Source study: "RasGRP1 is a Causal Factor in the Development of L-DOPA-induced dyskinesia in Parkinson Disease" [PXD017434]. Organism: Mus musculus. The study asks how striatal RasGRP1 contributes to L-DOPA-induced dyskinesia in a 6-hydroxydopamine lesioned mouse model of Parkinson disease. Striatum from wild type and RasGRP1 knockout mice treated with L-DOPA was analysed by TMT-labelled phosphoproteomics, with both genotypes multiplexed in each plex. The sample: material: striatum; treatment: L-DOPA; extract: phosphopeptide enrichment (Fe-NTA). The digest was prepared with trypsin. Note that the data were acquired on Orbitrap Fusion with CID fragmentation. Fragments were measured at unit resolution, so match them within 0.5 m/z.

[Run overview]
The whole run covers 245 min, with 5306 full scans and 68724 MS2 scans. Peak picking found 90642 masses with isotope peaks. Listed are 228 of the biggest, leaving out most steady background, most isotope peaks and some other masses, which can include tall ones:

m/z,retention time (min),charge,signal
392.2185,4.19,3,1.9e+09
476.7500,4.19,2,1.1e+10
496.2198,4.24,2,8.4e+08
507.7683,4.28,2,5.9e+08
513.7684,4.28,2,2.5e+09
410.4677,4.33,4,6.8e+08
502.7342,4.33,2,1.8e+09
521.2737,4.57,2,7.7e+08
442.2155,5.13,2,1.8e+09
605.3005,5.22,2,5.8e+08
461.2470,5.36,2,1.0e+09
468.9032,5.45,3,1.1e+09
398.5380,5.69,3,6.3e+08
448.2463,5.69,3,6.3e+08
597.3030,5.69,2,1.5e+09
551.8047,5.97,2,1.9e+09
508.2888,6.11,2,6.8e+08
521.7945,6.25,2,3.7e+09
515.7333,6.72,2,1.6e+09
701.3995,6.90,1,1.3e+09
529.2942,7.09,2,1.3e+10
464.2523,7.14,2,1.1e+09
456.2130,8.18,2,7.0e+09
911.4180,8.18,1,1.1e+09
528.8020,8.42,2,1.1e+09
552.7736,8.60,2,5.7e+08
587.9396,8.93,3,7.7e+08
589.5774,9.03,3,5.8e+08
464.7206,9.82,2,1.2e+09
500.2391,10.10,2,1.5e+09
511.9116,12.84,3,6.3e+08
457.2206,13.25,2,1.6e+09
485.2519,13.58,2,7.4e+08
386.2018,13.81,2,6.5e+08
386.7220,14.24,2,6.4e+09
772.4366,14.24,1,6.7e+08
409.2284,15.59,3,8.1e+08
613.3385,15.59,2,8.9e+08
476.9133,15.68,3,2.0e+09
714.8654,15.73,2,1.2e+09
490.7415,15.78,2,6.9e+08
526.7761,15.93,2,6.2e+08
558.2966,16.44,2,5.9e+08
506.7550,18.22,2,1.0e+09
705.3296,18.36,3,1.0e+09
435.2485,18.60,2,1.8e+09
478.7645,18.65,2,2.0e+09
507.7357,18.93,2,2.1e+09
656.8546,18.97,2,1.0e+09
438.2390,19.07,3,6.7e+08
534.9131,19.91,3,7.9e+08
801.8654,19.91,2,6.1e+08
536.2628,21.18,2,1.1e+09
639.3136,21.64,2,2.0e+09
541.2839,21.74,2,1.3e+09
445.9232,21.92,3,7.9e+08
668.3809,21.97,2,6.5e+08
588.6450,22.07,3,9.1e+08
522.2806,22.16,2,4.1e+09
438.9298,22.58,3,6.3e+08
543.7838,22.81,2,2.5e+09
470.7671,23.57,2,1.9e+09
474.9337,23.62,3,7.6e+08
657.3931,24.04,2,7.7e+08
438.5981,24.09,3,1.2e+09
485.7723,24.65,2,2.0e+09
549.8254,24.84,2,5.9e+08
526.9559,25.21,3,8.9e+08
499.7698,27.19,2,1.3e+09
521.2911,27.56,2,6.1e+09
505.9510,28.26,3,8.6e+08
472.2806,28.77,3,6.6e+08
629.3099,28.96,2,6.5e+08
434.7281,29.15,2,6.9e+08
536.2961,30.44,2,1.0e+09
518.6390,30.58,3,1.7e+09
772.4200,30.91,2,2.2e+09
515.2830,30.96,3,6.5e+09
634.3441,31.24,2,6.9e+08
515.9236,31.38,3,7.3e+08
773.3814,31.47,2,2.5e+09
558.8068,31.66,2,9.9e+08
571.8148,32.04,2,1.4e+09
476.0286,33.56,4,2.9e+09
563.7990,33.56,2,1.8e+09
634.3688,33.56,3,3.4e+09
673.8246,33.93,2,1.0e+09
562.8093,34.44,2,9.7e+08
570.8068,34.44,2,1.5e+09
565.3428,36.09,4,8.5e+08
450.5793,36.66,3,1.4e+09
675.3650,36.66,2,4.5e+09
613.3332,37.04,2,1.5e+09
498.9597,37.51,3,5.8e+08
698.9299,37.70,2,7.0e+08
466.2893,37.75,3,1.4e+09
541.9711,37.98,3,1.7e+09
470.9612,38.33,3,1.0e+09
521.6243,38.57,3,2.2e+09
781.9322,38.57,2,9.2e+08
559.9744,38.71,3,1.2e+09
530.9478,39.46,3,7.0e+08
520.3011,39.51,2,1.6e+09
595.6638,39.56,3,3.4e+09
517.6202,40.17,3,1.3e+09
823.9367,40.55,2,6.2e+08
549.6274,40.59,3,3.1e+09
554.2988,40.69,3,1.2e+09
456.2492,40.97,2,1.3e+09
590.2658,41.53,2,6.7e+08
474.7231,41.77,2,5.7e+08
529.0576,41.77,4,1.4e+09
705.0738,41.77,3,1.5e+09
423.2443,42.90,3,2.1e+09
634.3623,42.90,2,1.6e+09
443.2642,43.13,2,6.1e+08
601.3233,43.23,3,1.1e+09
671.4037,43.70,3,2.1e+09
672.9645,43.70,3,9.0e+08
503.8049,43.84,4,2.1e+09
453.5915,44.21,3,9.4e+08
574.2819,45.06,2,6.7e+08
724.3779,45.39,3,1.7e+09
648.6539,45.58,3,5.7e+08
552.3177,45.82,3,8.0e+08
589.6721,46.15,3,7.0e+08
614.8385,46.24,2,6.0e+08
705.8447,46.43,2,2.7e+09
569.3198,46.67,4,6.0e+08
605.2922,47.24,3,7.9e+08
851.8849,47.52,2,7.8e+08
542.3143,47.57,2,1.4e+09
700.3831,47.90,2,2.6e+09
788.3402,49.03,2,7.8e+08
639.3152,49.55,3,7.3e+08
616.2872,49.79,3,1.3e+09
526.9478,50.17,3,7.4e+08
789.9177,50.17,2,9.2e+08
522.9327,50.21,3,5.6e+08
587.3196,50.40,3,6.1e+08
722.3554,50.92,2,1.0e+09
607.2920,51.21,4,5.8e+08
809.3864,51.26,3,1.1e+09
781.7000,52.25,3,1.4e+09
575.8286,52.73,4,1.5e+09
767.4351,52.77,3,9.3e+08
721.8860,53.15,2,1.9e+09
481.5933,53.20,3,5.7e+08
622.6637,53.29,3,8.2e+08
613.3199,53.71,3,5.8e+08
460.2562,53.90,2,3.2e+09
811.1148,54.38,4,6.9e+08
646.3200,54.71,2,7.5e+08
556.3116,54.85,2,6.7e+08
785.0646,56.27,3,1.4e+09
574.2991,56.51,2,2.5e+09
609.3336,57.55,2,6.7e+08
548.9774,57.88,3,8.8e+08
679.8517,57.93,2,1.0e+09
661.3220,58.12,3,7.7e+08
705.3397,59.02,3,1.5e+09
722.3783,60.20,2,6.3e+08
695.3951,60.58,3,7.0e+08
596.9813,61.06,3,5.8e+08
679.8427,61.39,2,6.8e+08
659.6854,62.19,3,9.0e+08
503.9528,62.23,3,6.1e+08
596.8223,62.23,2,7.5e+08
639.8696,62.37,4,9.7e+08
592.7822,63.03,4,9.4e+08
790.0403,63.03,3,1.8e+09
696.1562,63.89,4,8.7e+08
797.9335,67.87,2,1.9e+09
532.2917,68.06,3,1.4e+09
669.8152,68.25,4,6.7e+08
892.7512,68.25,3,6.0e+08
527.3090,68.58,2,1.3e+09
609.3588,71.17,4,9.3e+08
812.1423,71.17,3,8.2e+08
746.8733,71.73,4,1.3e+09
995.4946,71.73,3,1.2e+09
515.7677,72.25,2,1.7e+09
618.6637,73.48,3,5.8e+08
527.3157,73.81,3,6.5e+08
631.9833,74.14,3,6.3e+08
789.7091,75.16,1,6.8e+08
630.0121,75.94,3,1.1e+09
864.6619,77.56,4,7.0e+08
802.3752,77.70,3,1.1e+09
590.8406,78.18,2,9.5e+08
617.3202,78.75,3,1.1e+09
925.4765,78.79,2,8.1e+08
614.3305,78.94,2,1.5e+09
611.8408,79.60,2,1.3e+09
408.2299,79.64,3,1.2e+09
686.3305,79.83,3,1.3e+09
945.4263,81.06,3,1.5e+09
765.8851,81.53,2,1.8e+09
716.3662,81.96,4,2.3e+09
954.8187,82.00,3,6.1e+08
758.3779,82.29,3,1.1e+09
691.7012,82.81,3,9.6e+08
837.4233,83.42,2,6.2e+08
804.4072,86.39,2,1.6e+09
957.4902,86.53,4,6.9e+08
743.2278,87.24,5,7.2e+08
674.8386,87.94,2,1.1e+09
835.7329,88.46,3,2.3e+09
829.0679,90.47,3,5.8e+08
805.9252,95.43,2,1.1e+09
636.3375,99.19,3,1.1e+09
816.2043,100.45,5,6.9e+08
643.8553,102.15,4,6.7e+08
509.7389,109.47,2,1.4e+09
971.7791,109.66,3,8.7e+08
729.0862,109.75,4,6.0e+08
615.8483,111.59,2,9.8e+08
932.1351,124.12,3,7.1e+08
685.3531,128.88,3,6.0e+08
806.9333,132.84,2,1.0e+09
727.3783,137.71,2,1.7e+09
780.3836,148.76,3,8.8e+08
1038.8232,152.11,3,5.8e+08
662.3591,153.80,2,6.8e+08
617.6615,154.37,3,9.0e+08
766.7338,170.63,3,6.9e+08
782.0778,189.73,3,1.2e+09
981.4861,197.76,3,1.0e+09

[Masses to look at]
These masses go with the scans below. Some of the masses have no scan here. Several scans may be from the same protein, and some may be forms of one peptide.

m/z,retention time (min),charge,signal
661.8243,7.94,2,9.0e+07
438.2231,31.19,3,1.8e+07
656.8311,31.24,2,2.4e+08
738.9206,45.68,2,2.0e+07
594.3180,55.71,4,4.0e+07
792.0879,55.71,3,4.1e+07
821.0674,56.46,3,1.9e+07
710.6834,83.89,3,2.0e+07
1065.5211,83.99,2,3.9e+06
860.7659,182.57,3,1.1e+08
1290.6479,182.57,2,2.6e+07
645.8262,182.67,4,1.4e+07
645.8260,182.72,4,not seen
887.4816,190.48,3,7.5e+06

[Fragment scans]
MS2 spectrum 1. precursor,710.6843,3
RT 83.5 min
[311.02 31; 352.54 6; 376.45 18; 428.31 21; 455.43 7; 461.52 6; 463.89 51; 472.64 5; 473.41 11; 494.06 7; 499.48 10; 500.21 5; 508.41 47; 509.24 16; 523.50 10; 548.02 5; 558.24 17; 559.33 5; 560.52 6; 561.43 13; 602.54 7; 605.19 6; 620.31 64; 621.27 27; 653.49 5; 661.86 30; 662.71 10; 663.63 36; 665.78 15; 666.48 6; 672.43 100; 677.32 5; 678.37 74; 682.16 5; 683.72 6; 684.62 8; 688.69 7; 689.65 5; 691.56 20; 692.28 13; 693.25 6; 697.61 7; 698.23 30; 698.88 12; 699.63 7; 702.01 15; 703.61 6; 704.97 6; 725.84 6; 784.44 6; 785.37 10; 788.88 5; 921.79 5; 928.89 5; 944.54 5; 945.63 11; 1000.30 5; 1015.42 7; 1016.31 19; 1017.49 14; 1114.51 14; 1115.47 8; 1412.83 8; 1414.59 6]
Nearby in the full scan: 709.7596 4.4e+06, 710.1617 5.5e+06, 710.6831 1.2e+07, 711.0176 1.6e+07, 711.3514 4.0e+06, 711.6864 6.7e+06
Matched peaks:
y5 620.31
y5^2+ 311.02
y8 1016.31
y12^2+ 672.43
y14^2+ 785.37
b3 561.43
b7 944.54
b8 1015.42
b8^2+ 508.41
b9 1114.51
b11^2+ 665.78
b12-98 1412.83
b8-18^2+ or y8-18^2+ 499.48
y9^2+ or b9^2+ 558.24
precursor-98^3+ 678.37
y5 M+1 621.27
y8 M+1 1017.49
Likeliest peptide: [+229.1629]-LSMPQSAAVNTT[+79.9663]PPHNR
ID confidence: 95%
Other candidates: [+229.1629]-LSMPQSAAVNT[+79.9663]TPPHNR 5%
From: Ral GTPase-activating protein subunit beta (Ralgapb, Q8BQZ4)

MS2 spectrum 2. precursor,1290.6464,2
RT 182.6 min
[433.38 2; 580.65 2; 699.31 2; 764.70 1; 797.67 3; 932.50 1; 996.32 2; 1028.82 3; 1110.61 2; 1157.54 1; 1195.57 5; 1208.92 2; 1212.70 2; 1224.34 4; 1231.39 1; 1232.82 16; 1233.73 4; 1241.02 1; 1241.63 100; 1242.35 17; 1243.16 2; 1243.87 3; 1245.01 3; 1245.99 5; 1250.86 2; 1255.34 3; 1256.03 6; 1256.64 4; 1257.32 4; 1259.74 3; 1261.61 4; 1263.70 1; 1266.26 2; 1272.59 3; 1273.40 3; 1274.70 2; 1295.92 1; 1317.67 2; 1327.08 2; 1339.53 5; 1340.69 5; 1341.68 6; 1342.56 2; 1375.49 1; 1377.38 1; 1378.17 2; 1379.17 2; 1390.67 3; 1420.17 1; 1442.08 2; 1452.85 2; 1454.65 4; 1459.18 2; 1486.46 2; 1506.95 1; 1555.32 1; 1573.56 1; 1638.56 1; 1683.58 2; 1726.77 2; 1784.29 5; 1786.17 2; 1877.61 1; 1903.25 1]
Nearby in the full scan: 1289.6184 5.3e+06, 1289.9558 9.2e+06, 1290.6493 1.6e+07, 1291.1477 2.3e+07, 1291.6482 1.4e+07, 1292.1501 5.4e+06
Matched peaks:
y2 433.38
y9 1110.61
y12 1454.65
b5 797.67
b5-98 699.31
b8-98 1028.82
b9-98 1157.54
precursor-98^2+ 1241.63
Likeliest peptide: [+229.1629]-ATLS[+79.9663]DSEIETNSATSAIFGK[+229.1629]
ID confidence: 40%
Other candidates: [+229.1629]-AT[+79.9663]LSDSEIETNSATSAIFGK[+229.1629] 25%; [+229.1629]-ATLSDS[+79.9663]EIETNSATSAIFGK[+229.1629] 25%
From: MAP kinase-activating death domain protein (Madd, Q80U28)

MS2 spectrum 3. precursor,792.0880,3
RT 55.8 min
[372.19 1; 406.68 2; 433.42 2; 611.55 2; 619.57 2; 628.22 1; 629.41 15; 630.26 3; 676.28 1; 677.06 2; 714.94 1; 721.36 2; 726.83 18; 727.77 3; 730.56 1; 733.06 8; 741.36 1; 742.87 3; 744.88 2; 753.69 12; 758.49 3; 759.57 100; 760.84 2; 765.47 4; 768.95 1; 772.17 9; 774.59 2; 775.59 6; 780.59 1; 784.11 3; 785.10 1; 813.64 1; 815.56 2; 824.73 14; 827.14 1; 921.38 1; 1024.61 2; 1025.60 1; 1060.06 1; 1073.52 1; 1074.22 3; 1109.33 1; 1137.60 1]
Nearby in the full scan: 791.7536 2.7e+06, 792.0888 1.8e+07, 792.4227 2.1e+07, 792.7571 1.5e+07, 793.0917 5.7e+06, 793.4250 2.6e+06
Matched peaks:
y4 629.41
y11^2+ 733.06
b3-98^2+ 406.68
b10-98^2+ 824.73
precursor-98^3+ 759.57
y4 M+1 630.26
Likeliest peptide: [+229.1629]-K[+229.1629]RS[+79.9663]PTENVNT[+79.9663]PVGK[+229.1629]
ID confidence: 95%
From: MAP kinase-activating death domain protein (Madd, Q80U28)

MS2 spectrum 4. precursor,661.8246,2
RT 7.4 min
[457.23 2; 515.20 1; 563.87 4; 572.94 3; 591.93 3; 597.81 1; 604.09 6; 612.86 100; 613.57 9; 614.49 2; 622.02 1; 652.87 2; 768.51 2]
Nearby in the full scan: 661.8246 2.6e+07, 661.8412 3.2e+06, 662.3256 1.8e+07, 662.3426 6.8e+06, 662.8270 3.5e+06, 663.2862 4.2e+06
Matched peaks:
y4 457.23
b5-98 768.51
precursor-98^2+ 612.86
precursor-18^2+ 652.87
Likeliest peptide: [+229.1629]-REPSS[+79.9663]PQGR
ID confidence: 70%
Other candidates: [+229.1629]-REPS[+79.9663]SPQGR 20%
From: MAP kinase-activating death domain protein (Madd, Q80U28)

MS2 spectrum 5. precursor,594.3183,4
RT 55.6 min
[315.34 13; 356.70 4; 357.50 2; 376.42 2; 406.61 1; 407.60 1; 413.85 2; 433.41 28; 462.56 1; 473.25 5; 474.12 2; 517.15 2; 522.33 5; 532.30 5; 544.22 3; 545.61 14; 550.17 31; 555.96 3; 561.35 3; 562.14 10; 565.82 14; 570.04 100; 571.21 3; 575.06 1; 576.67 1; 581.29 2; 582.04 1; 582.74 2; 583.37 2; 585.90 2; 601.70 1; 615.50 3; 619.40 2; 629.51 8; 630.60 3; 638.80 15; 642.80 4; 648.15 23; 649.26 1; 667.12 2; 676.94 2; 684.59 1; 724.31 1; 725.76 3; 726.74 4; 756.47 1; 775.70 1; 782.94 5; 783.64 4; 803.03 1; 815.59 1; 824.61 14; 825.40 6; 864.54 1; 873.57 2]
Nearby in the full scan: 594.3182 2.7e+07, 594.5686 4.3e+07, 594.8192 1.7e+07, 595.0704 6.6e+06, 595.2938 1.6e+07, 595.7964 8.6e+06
Matched peaks:
y2 433.41
y3 532.30
y4 629.51
y4^2+ 315.34
b9^2+ 782.94
b12^3+ 648.15
y5-98^2+ 356.70
b10-98^2+ 824.61
b10-98^3+ 550.17
precursor-98^4+ 570.04
y4 M+1 630.60
Likeliest peptide: [+229.1629]-K[+229.1629]RS[+79.9663]PTENVNT[+79.9663]PVGK[+229.1629]
ID confidence: 90%
Other candidates: [+229.1629]-K[+229.1629]RSPT[+79.9663]ENVNT[+79.9663]PVGK[+229.1629] 10%
From: MAP kinase-activating death domain protein (Madd, Q80U28)

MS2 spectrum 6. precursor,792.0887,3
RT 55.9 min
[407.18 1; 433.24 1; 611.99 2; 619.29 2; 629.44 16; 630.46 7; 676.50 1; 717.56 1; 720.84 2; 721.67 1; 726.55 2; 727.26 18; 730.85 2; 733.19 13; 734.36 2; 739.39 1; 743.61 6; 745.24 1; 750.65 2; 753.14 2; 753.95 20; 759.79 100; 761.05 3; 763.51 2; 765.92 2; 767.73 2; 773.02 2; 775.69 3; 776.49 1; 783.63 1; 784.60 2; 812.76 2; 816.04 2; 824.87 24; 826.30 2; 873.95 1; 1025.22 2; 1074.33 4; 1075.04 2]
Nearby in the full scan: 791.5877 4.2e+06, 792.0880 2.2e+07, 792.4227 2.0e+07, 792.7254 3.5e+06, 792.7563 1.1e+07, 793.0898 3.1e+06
Matched peaks:
y4 629.44
y11^2+ 733.19
b2 743.61
b6^2+ 619.29
y6-98 826.30
b10-98^2+ 824.87
precursor-98^3+ 759.79
y4 M+1 630.46
Likeliest peptide: [+229.1629]-K[+229.1629]RS[+79.9663]PTENVNT[+79.9663]PVGK[+229.1629]
ID confidence: 85%
Other candidates: [+229.1629]-K[+229.1629]RSPT[+79.9663]ENVNT[+79.9663]PVGK[+229.1629] 10%
From: MAP kinase-activating death domain protein (Madd, Q80U28)

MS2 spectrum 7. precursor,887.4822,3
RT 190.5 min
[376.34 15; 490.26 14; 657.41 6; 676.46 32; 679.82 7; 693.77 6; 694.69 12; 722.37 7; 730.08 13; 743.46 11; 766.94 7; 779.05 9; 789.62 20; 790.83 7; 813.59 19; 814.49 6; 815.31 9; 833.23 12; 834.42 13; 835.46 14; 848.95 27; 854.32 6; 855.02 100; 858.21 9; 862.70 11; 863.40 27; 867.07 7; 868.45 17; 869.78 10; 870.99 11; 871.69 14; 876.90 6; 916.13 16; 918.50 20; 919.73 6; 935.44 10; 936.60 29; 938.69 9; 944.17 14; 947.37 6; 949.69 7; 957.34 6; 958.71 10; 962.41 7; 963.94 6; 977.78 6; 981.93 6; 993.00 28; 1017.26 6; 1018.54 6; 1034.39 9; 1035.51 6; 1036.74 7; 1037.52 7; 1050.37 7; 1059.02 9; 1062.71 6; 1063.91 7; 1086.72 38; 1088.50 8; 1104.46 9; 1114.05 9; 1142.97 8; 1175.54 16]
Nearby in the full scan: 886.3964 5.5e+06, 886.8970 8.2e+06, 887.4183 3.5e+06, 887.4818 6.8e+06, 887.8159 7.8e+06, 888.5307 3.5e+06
Matched peaks:
y1 376.34
y2 490.26
y3 676.46
y4 789.62
y5 918.50
y7 1104.46
y8 1175.54
y12^2+ 833.23
b8^2+ 743.46
b9^2+ 779.05
b12^2+ 936.60
b13^2+ 993.00
b15^2+ 1142.97
b8-98^2+ 694.69
b9-98^2+ 730.08
b10-18^2+ 813.59
b13-98^2+ 944.17
precursor-98^3+ 855.02
Likeliest peptide: [+229.1629]-S[+79.9663]LK[+229.1629]EENFVASVELWNK[+229.1629]
ID confidence: 99%
From: MAP kinase-activating death domain protein (Madd, Q80U28)

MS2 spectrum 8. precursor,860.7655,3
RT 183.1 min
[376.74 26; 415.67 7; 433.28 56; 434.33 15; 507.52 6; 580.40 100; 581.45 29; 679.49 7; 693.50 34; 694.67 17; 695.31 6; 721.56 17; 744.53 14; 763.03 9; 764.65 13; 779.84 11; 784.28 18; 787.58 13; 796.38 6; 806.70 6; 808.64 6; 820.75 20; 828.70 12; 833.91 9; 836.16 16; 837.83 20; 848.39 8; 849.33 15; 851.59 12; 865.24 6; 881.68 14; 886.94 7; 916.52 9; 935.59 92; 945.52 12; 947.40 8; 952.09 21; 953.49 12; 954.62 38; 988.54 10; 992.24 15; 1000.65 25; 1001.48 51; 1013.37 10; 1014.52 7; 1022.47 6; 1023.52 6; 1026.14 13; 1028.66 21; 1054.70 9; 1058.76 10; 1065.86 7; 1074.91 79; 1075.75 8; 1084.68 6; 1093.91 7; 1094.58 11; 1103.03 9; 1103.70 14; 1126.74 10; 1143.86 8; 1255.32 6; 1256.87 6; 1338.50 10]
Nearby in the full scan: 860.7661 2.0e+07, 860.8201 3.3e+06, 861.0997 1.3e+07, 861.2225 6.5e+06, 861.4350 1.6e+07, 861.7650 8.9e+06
Matched peaks:
y2 433.28
y3 580.40
y4 693.50
y5 764.65
y6 851.59
y14^2+ 849.33
b7 1013.37
b8 1126.74
b12^2+ 779.84
b18^2+ 1074.91
b19^2+ 1103.03
b8-98 1028.66
b17-98^2+ 952.09
b17-18^2+ 992.24
b16-18^2+ or y7-17 935.59
y2 M+1 434.33
y3 M+1 581.45
y4 M+1 694.67
b7 M+1 1014.52
Likeliest peptide: [+229.1629]-ATLS[+79.9663]DSEIETNSATSAIFGK[+229.1629]
ID confidence: 50%
Other candidates: [+229.1629]-ATLSDS[+79.9663]EIETNSATSAIFGK[+229.1629] 25%; [+229.1629]-AT[+79.9663]LSDSEIETNSATSAIFGK[+229.1629] 20%
From: MAP kinase-activating death domain protein (Madd, Q80U28)

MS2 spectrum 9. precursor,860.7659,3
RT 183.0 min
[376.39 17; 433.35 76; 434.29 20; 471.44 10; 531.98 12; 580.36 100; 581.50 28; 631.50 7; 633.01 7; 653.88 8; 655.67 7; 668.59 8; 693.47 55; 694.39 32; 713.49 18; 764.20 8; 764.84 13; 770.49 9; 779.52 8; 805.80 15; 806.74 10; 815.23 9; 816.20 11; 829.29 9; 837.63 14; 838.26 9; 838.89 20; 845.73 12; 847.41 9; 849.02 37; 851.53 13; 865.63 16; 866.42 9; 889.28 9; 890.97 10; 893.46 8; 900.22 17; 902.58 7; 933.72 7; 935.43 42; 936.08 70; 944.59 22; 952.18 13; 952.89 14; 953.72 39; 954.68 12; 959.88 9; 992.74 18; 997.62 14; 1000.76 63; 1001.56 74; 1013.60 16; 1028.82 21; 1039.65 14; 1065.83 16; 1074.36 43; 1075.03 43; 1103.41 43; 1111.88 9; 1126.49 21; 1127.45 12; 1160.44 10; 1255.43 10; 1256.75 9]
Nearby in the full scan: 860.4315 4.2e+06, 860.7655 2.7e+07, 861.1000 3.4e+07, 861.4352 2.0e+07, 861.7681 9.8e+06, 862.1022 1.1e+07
Matched peaks:
y1 376.39
y2 433.35
y3 580.36
y4 693.47
y6 851.53
y14^2+ 849.02
b7 1013.60
b8 1126.49
b12^2+ 779.52
b13^2+ 815.23
b14^2+ 865.63
b16^2+ 944.59
b17^2+ 1000.76
b18^2+ 1074.36
b19^2+ 1103.41
b12-18^2+ 770.49
b16-18^2+ 935.43
b17-98^2+ 952.18
y2 M+1 434.29
y3 M+1 581.50
y4 M+1 694.39
b8 M+1 1127.45
Likeliest peptide: [+229.1629]-ATLS[+79.9663]DSEIETNSATSAIFGK[+229.1629]
ID confidence: 55%
Other candidates: [+229.1629]-AT[+79.9663]LSDSEIETNSATSAIFGK[+229.1629] 25%; [+229.1629]-ATLSDS[+79.9663]EIETNSATSAIFGK[+229.1629] 15%
From: MAP kinase-activating death domain protein (Madd, Q80U28)

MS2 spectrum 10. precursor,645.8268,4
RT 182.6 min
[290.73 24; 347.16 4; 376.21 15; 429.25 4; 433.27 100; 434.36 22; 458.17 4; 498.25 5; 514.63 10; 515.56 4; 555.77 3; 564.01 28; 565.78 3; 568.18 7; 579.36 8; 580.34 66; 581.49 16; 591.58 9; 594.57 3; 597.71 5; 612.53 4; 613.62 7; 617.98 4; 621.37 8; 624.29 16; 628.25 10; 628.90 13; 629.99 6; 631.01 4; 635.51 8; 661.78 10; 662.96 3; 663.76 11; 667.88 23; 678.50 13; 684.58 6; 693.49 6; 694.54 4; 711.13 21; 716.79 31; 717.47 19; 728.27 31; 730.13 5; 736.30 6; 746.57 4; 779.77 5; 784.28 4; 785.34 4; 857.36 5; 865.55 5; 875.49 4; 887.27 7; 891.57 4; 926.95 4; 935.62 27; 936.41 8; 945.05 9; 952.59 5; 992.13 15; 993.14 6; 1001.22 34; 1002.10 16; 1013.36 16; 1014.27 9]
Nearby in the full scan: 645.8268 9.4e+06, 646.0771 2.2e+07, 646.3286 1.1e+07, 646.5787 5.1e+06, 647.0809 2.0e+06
Matched peaks:
y1 376.21
y2 433.27
y3 580.34
y3^2+ 290.73
y4 693.49
y4^2+ 347.16
y7 952.59
y9^2+ 555.77
y11^2+ 663.76
y12^2+ 728.27
b5 717.47
b7 1013.36
b9^2+ 628.25
b14^2+ 865.55
b17^2+ 1001.22
b17-18^2+ 992.13
y2 M+1 434.36
y3 M+1 581.49
b7 M+1 1014.27
Likeliest peptide: [+229.1629]-ATLSDS[+79.9663]EIETNSATSAIFGK[+229.1629]
ID confidence: 70%
Other candidates: [+229.1629]-ATLS[+79.9663]DSEIETNSATSAIFGK[+229.1629] 20%
From: MAP kinase-activating death domain protein (Madd, Q80U28)

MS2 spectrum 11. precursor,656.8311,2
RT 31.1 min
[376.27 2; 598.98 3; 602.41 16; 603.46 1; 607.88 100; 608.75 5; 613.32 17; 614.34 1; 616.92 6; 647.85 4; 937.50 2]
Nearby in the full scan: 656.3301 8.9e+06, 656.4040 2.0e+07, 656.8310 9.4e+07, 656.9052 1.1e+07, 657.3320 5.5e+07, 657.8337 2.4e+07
Matched peaks:
y1 376.27
y3 602.41
b5-98 613.32
precursor-98^2+ 607.88
precursor-18^2+ 647.85
y3 M+1 603.46
b5-98 M+1 614.34
Likeliest peptide: [+229.1629]-EAGGS[+79.9663]EPK[+229.1629]
ID confidence: 90%
From: Pyrin (Mefv, Q9JJ26)

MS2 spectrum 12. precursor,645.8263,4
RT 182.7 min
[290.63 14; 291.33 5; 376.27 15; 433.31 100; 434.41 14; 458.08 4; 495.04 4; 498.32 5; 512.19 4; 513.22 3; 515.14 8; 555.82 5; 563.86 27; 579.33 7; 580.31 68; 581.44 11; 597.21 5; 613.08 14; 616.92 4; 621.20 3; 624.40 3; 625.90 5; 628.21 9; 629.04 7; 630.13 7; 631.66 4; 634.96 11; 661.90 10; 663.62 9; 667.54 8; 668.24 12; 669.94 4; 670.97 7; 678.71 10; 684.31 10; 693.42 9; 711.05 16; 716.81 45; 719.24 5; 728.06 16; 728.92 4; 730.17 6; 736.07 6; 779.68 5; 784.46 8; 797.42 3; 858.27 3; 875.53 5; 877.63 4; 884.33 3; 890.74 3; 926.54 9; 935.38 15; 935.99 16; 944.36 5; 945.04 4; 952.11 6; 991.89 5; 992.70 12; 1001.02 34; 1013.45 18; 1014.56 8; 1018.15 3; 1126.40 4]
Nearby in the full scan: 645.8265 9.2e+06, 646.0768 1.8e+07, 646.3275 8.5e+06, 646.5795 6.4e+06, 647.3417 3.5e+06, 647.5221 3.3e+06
Matched peaks:
y1 376.27
y2 433.31
y3 580.31
y3^2+ 290.63
y4 693.42
y9^2+ 555.82
y10^2+ 613.08
y11^2+ 663.62
y12^2+ 728.06
y13^2+ 784.46
b5 797.42
b6 884.33
b7 1013.45
b8^2+ 563.86
b10^2+ 678.71
b17^2+ 1001.02
b16-18^2+ 935.38
b17-98^2+ 952.11
y2 M+1 434.41
y3 M+1 581.44
b7 M+1 1014.56
Likeliest peptide: [+229.1629]-ATLS[+79.9663]DSEIETNSATSAIFGK[+229.1629]
ID confidence: 60%
Other candidates: [+229.1629]-AT[+79.9663]LSDSEIETNSATSAIFGK[+229.1629] 20%; [+229.1629]-ATLSDS[+79.9663]EIETNSATSAIFGK[+229.1629] 15%
From: MAP kinase-activating death domain protein (Madd, Q80U28)

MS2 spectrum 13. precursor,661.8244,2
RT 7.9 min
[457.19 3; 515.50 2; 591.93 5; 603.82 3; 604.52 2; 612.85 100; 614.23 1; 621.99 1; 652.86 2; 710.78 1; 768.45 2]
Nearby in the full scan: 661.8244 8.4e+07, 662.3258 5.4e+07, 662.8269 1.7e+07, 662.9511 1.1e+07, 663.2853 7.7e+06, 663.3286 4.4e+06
Matched peaks:
y4 457.19
b2 515.50
b5-98 768.45
precursor-98^2+ 612.85
precursor-18^2+ 652.86
Likeliest peptide: [+229.1629]-REPSS[+79.9663]PQGR
ID confidence: 70%
Other candidates: [+229.1629]-REPS[+79.9663]SPQGR 20%
From: MAP kinase-activating death domain protein (Madd, Q80U28)

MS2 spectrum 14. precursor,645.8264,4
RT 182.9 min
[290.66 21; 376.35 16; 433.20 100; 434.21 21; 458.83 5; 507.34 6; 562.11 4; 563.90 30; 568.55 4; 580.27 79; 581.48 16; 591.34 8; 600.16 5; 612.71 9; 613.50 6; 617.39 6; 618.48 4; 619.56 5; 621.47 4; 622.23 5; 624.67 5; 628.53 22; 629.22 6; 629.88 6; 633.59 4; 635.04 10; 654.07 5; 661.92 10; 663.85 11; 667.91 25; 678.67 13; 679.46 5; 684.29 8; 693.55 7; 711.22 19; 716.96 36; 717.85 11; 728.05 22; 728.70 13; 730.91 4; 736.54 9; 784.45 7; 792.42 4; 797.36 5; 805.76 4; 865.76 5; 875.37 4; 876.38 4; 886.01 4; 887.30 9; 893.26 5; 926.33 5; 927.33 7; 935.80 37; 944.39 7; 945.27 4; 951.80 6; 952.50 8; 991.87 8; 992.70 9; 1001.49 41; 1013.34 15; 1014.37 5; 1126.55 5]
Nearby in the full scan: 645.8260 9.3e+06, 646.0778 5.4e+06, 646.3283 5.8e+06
Matched peaks:
y1 376.35
y2 433.20
y3 580.27
y3^2+ 290.66
y4 693.55
y7 952.50
y10^2+ 612.71
y11^2+ 663.85
y12^2+ 728.05
y13^2+ 784.45
b5 797.36
b7 1013.34
b8 1126.55
b8^2+ 563.90
b10^2+ 678.67
b16^2+ 944.39
b10-98^2+ 629.88
y2 M+1 434.21
b7 M+1 1014.37
Likeliest peptide: [+229.1629]-ATLS[+79.9663]DSEIETNSATSAIFGK[+229.1629]
ID confidence: 50%
Other candidates: [+229.1629]-AT[+79.9663]LSDSEIETNSATSAIFGK[+229.1629] 30%; [+229.1629]-ATLSDS[+79.9663]EIETNSATSAIFGK[+229.1629] 15%
From: MAP kinase-activating death domain protein (Madd, Q80U28)

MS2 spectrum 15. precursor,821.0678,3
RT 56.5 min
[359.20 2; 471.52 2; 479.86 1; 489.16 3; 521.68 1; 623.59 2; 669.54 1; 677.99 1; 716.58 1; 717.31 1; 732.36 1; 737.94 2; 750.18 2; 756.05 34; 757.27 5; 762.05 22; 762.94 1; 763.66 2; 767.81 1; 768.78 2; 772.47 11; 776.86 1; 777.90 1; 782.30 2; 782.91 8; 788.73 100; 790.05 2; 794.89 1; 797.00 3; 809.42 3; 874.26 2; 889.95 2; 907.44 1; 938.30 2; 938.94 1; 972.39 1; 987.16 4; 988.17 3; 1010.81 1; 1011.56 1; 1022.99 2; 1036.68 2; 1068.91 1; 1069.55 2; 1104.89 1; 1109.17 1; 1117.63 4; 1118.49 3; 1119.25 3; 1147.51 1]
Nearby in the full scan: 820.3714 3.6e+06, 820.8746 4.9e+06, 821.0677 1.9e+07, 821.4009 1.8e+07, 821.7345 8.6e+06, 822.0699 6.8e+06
Matched peaks:
y4 489.16
b13^2+ 987.16
b10-18^2+ 772.47
b13-98^2+ 938.30
precursor-98^3+ 788.73
Likeliest peptide: [+229.1629]-EK[+229.1629]PAGSPIRS[+79.9663]S[+79.9663]EDVSQR
ID confidence: 40%
Other candidates: [+229.1629]-EK[+229.1629]PAGS[+79.9663]PIRS[+79.9663]SEDVSQR 25%; [+229.1629]-EK[+229.1629]PAGS[+79.9663]PIRSS[+79.9663]EDVSQR 20%
From: MAP kinase-activating death domain protein (Madd, Q80U28)

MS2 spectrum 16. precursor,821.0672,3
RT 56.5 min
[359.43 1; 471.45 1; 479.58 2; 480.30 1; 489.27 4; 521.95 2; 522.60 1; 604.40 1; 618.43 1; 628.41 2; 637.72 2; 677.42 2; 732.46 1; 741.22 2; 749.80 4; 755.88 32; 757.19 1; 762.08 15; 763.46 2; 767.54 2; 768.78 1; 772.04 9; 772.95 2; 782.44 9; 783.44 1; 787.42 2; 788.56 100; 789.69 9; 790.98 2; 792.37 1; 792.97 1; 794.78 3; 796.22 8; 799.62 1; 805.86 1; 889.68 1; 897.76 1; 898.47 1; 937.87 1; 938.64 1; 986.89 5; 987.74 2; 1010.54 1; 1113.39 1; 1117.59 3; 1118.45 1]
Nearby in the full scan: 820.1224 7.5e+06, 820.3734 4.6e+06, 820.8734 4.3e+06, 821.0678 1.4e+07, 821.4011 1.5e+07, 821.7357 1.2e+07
Matched peaks:
y4 489.27
y11^2+ 677.42
b13^2+ 986.89
precursor-98^3+ 788.56
Likeliest peptide: [+229.1629]-EK[+229.1629]PAGS[+79.9663]PIRSS[+79.9663]EDVSQR
ID confidence: 60%
Other candidates: [+229.1629]-EK[+229.1629]PAGS[+79.9663]PIRS[+79.9663]SEDVSQR 35%
From: MAP kinase-activating death domain protein (Madd, Q80U28)

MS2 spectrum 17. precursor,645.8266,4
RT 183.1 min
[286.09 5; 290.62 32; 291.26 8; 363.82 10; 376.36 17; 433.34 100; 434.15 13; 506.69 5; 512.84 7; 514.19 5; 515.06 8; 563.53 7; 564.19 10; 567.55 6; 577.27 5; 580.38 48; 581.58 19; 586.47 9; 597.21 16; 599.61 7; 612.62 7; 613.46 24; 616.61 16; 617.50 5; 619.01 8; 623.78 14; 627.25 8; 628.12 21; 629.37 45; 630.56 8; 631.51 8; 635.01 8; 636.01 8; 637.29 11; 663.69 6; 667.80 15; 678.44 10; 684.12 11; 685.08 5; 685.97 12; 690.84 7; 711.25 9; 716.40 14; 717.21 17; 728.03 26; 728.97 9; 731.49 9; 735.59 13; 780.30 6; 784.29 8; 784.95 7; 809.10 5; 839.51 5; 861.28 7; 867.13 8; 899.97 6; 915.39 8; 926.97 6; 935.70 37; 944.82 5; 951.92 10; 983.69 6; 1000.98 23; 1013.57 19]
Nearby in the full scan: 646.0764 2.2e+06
Matched peaks:
y1 376.36
y2 433.34
y3 580.38
y3^2+ 290.62
y12^2+ 728.03
b7 1013.57
b17^2+ 1000.98
b15-18^2+ 899.97
b16-18^2+ 935.70
b17-98^2+ 951.92
y2 M+1 434.15
Likeliest peptide: [+229.1629]-ATLSDS[+79.9663]EIETNSATSAIFGK[+229.1629]
ID confidence: 45%
Other candidates: [+229.1629]-ATLS[+79.9663]DSEIETNSATSAIFGK[+229.1629] 25%; [+229.1629]-AT[+79.9663]LSDSEIETNSATSAIFGK[+229.1629] 15%
From: MAP kinase-activating death domain protein (Madd, Q80U28)

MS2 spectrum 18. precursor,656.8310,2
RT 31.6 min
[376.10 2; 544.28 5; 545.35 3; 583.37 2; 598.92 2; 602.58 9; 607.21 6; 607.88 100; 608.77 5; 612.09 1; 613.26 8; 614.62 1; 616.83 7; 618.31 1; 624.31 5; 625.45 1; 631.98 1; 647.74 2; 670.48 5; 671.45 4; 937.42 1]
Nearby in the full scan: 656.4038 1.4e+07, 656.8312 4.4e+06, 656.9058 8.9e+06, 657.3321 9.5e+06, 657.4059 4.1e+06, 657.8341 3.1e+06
Matched peaks:
y3 602.58
b3 544.28
b4-98 613.26
precursor-98^2+ 607.88
precursor-18^2+ 647.74
Likeliest peptide: [+229.1629]-EQGS[+79.9663]PEK[+229.1629]
ID confidence: 50%
Other candidates: [+229.1629]-GQES[+79.9663]PEK[+229.1629] 5%

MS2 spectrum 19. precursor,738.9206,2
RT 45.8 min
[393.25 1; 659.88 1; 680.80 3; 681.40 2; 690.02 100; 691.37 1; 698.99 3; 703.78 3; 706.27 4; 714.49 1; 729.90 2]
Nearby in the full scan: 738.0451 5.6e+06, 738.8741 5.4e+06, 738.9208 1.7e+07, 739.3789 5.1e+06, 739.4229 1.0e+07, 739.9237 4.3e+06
Matched peaks:
b4 393.25
precursor-98^2+ 690.02
precursor-18^2+ 729.90
Likeliest peptide: [+42.0106]-AHAAAS[+79.9663]IK[+229.1629]K[+229.1629]
ID confidence: 60%
From: Isoform 7 of Ankyrin-2 (Ank2, Q8C8R3-7), if the peptide is right

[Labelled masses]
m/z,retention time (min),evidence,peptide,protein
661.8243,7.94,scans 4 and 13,[+229.1629]-REPSS[+79.9663]PQGR (site uncertain),Madd
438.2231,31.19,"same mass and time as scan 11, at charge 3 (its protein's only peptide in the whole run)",[+229.1629]-EAGGS[+79.9663]EPK[+229.1629],Mefv (rests on one peptide)
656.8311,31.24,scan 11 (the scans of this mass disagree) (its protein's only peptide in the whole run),[+229.1629]-EAGGS[+79.9663]EPK[+229.1629],Mefv (rests on one peptide)
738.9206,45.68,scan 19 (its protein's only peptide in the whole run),[+42.0106]-AHAAAS[+79.9663]IK[+229.1629]K[+229.1629] (uncertain),"Ank2, if the peptide is right (rests on one peptide)"
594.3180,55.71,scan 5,[+229.1629]-K[+229.1629]RS[+79.9663]PTENVNT[+79.9663]PVGK[+229.1629] (site uncertain),Madd
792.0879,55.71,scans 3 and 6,[+229.1629]-K[+229.1629]RS[+79.9663]PTENVNT[+79.9663]PVGK[+229.1629],Madd
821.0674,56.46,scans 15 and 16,[+229.1629]-EK[+229.1629]PAGS[+79.9663]PIRSS[+79.9663]EDVSQR (site uncertain),Madd
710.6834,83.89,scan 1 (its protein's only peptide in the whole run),[+229.1629]-LSMPQSAAVNTT[+79.9663]PPHNR (site uncertain),Ralgapb (rests on one peptide)
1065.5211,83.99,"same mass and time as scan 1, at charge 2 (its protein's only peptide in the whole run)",[+229.1629]-LSMPQSAAVNTT[+79.9663]PPHNR (site uncertain),Ralgapb (rests on one peptide)
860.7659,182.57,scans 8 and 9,[+229.1629]-ATLS[+79.9663]DSEIETNSATSAIFGK[+229.1629] (site uncertain),Madd
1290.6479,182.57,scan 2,[+229.1629]-ATLS[+79.9663]DSEIETNSATSAIFGK[+229.1629] (site uncertain),Madd
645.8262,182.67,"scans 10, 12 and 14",[+229.1629]-ATLSDS[+79.9663]EIETNSATSAIFGK[+229.1629] (site uncertain),Madd
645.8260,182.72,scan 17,[+229.1629]-ATLSDS[+79.9663]EIETNSATSAIFGK[+229.1629] (site uncertain),Madd
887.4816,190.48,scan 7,[+229.1629]-S[+79.9663]LK[+229.1629]EENFVASVELWNK[+229.1629],Madd

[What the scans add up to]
- Scans 2, 3, 4, 5, 6, 7, 8, 9, 10, 12, 13, 14, 15, 16 and 17: 5 peptides of MAP kinase-activating death domain protein (Madd, Q80U28). These scans cover residues 925-933, 1056-1069, 1109-1124, 1234-1253 and 1261-1277 of its 1577 residues.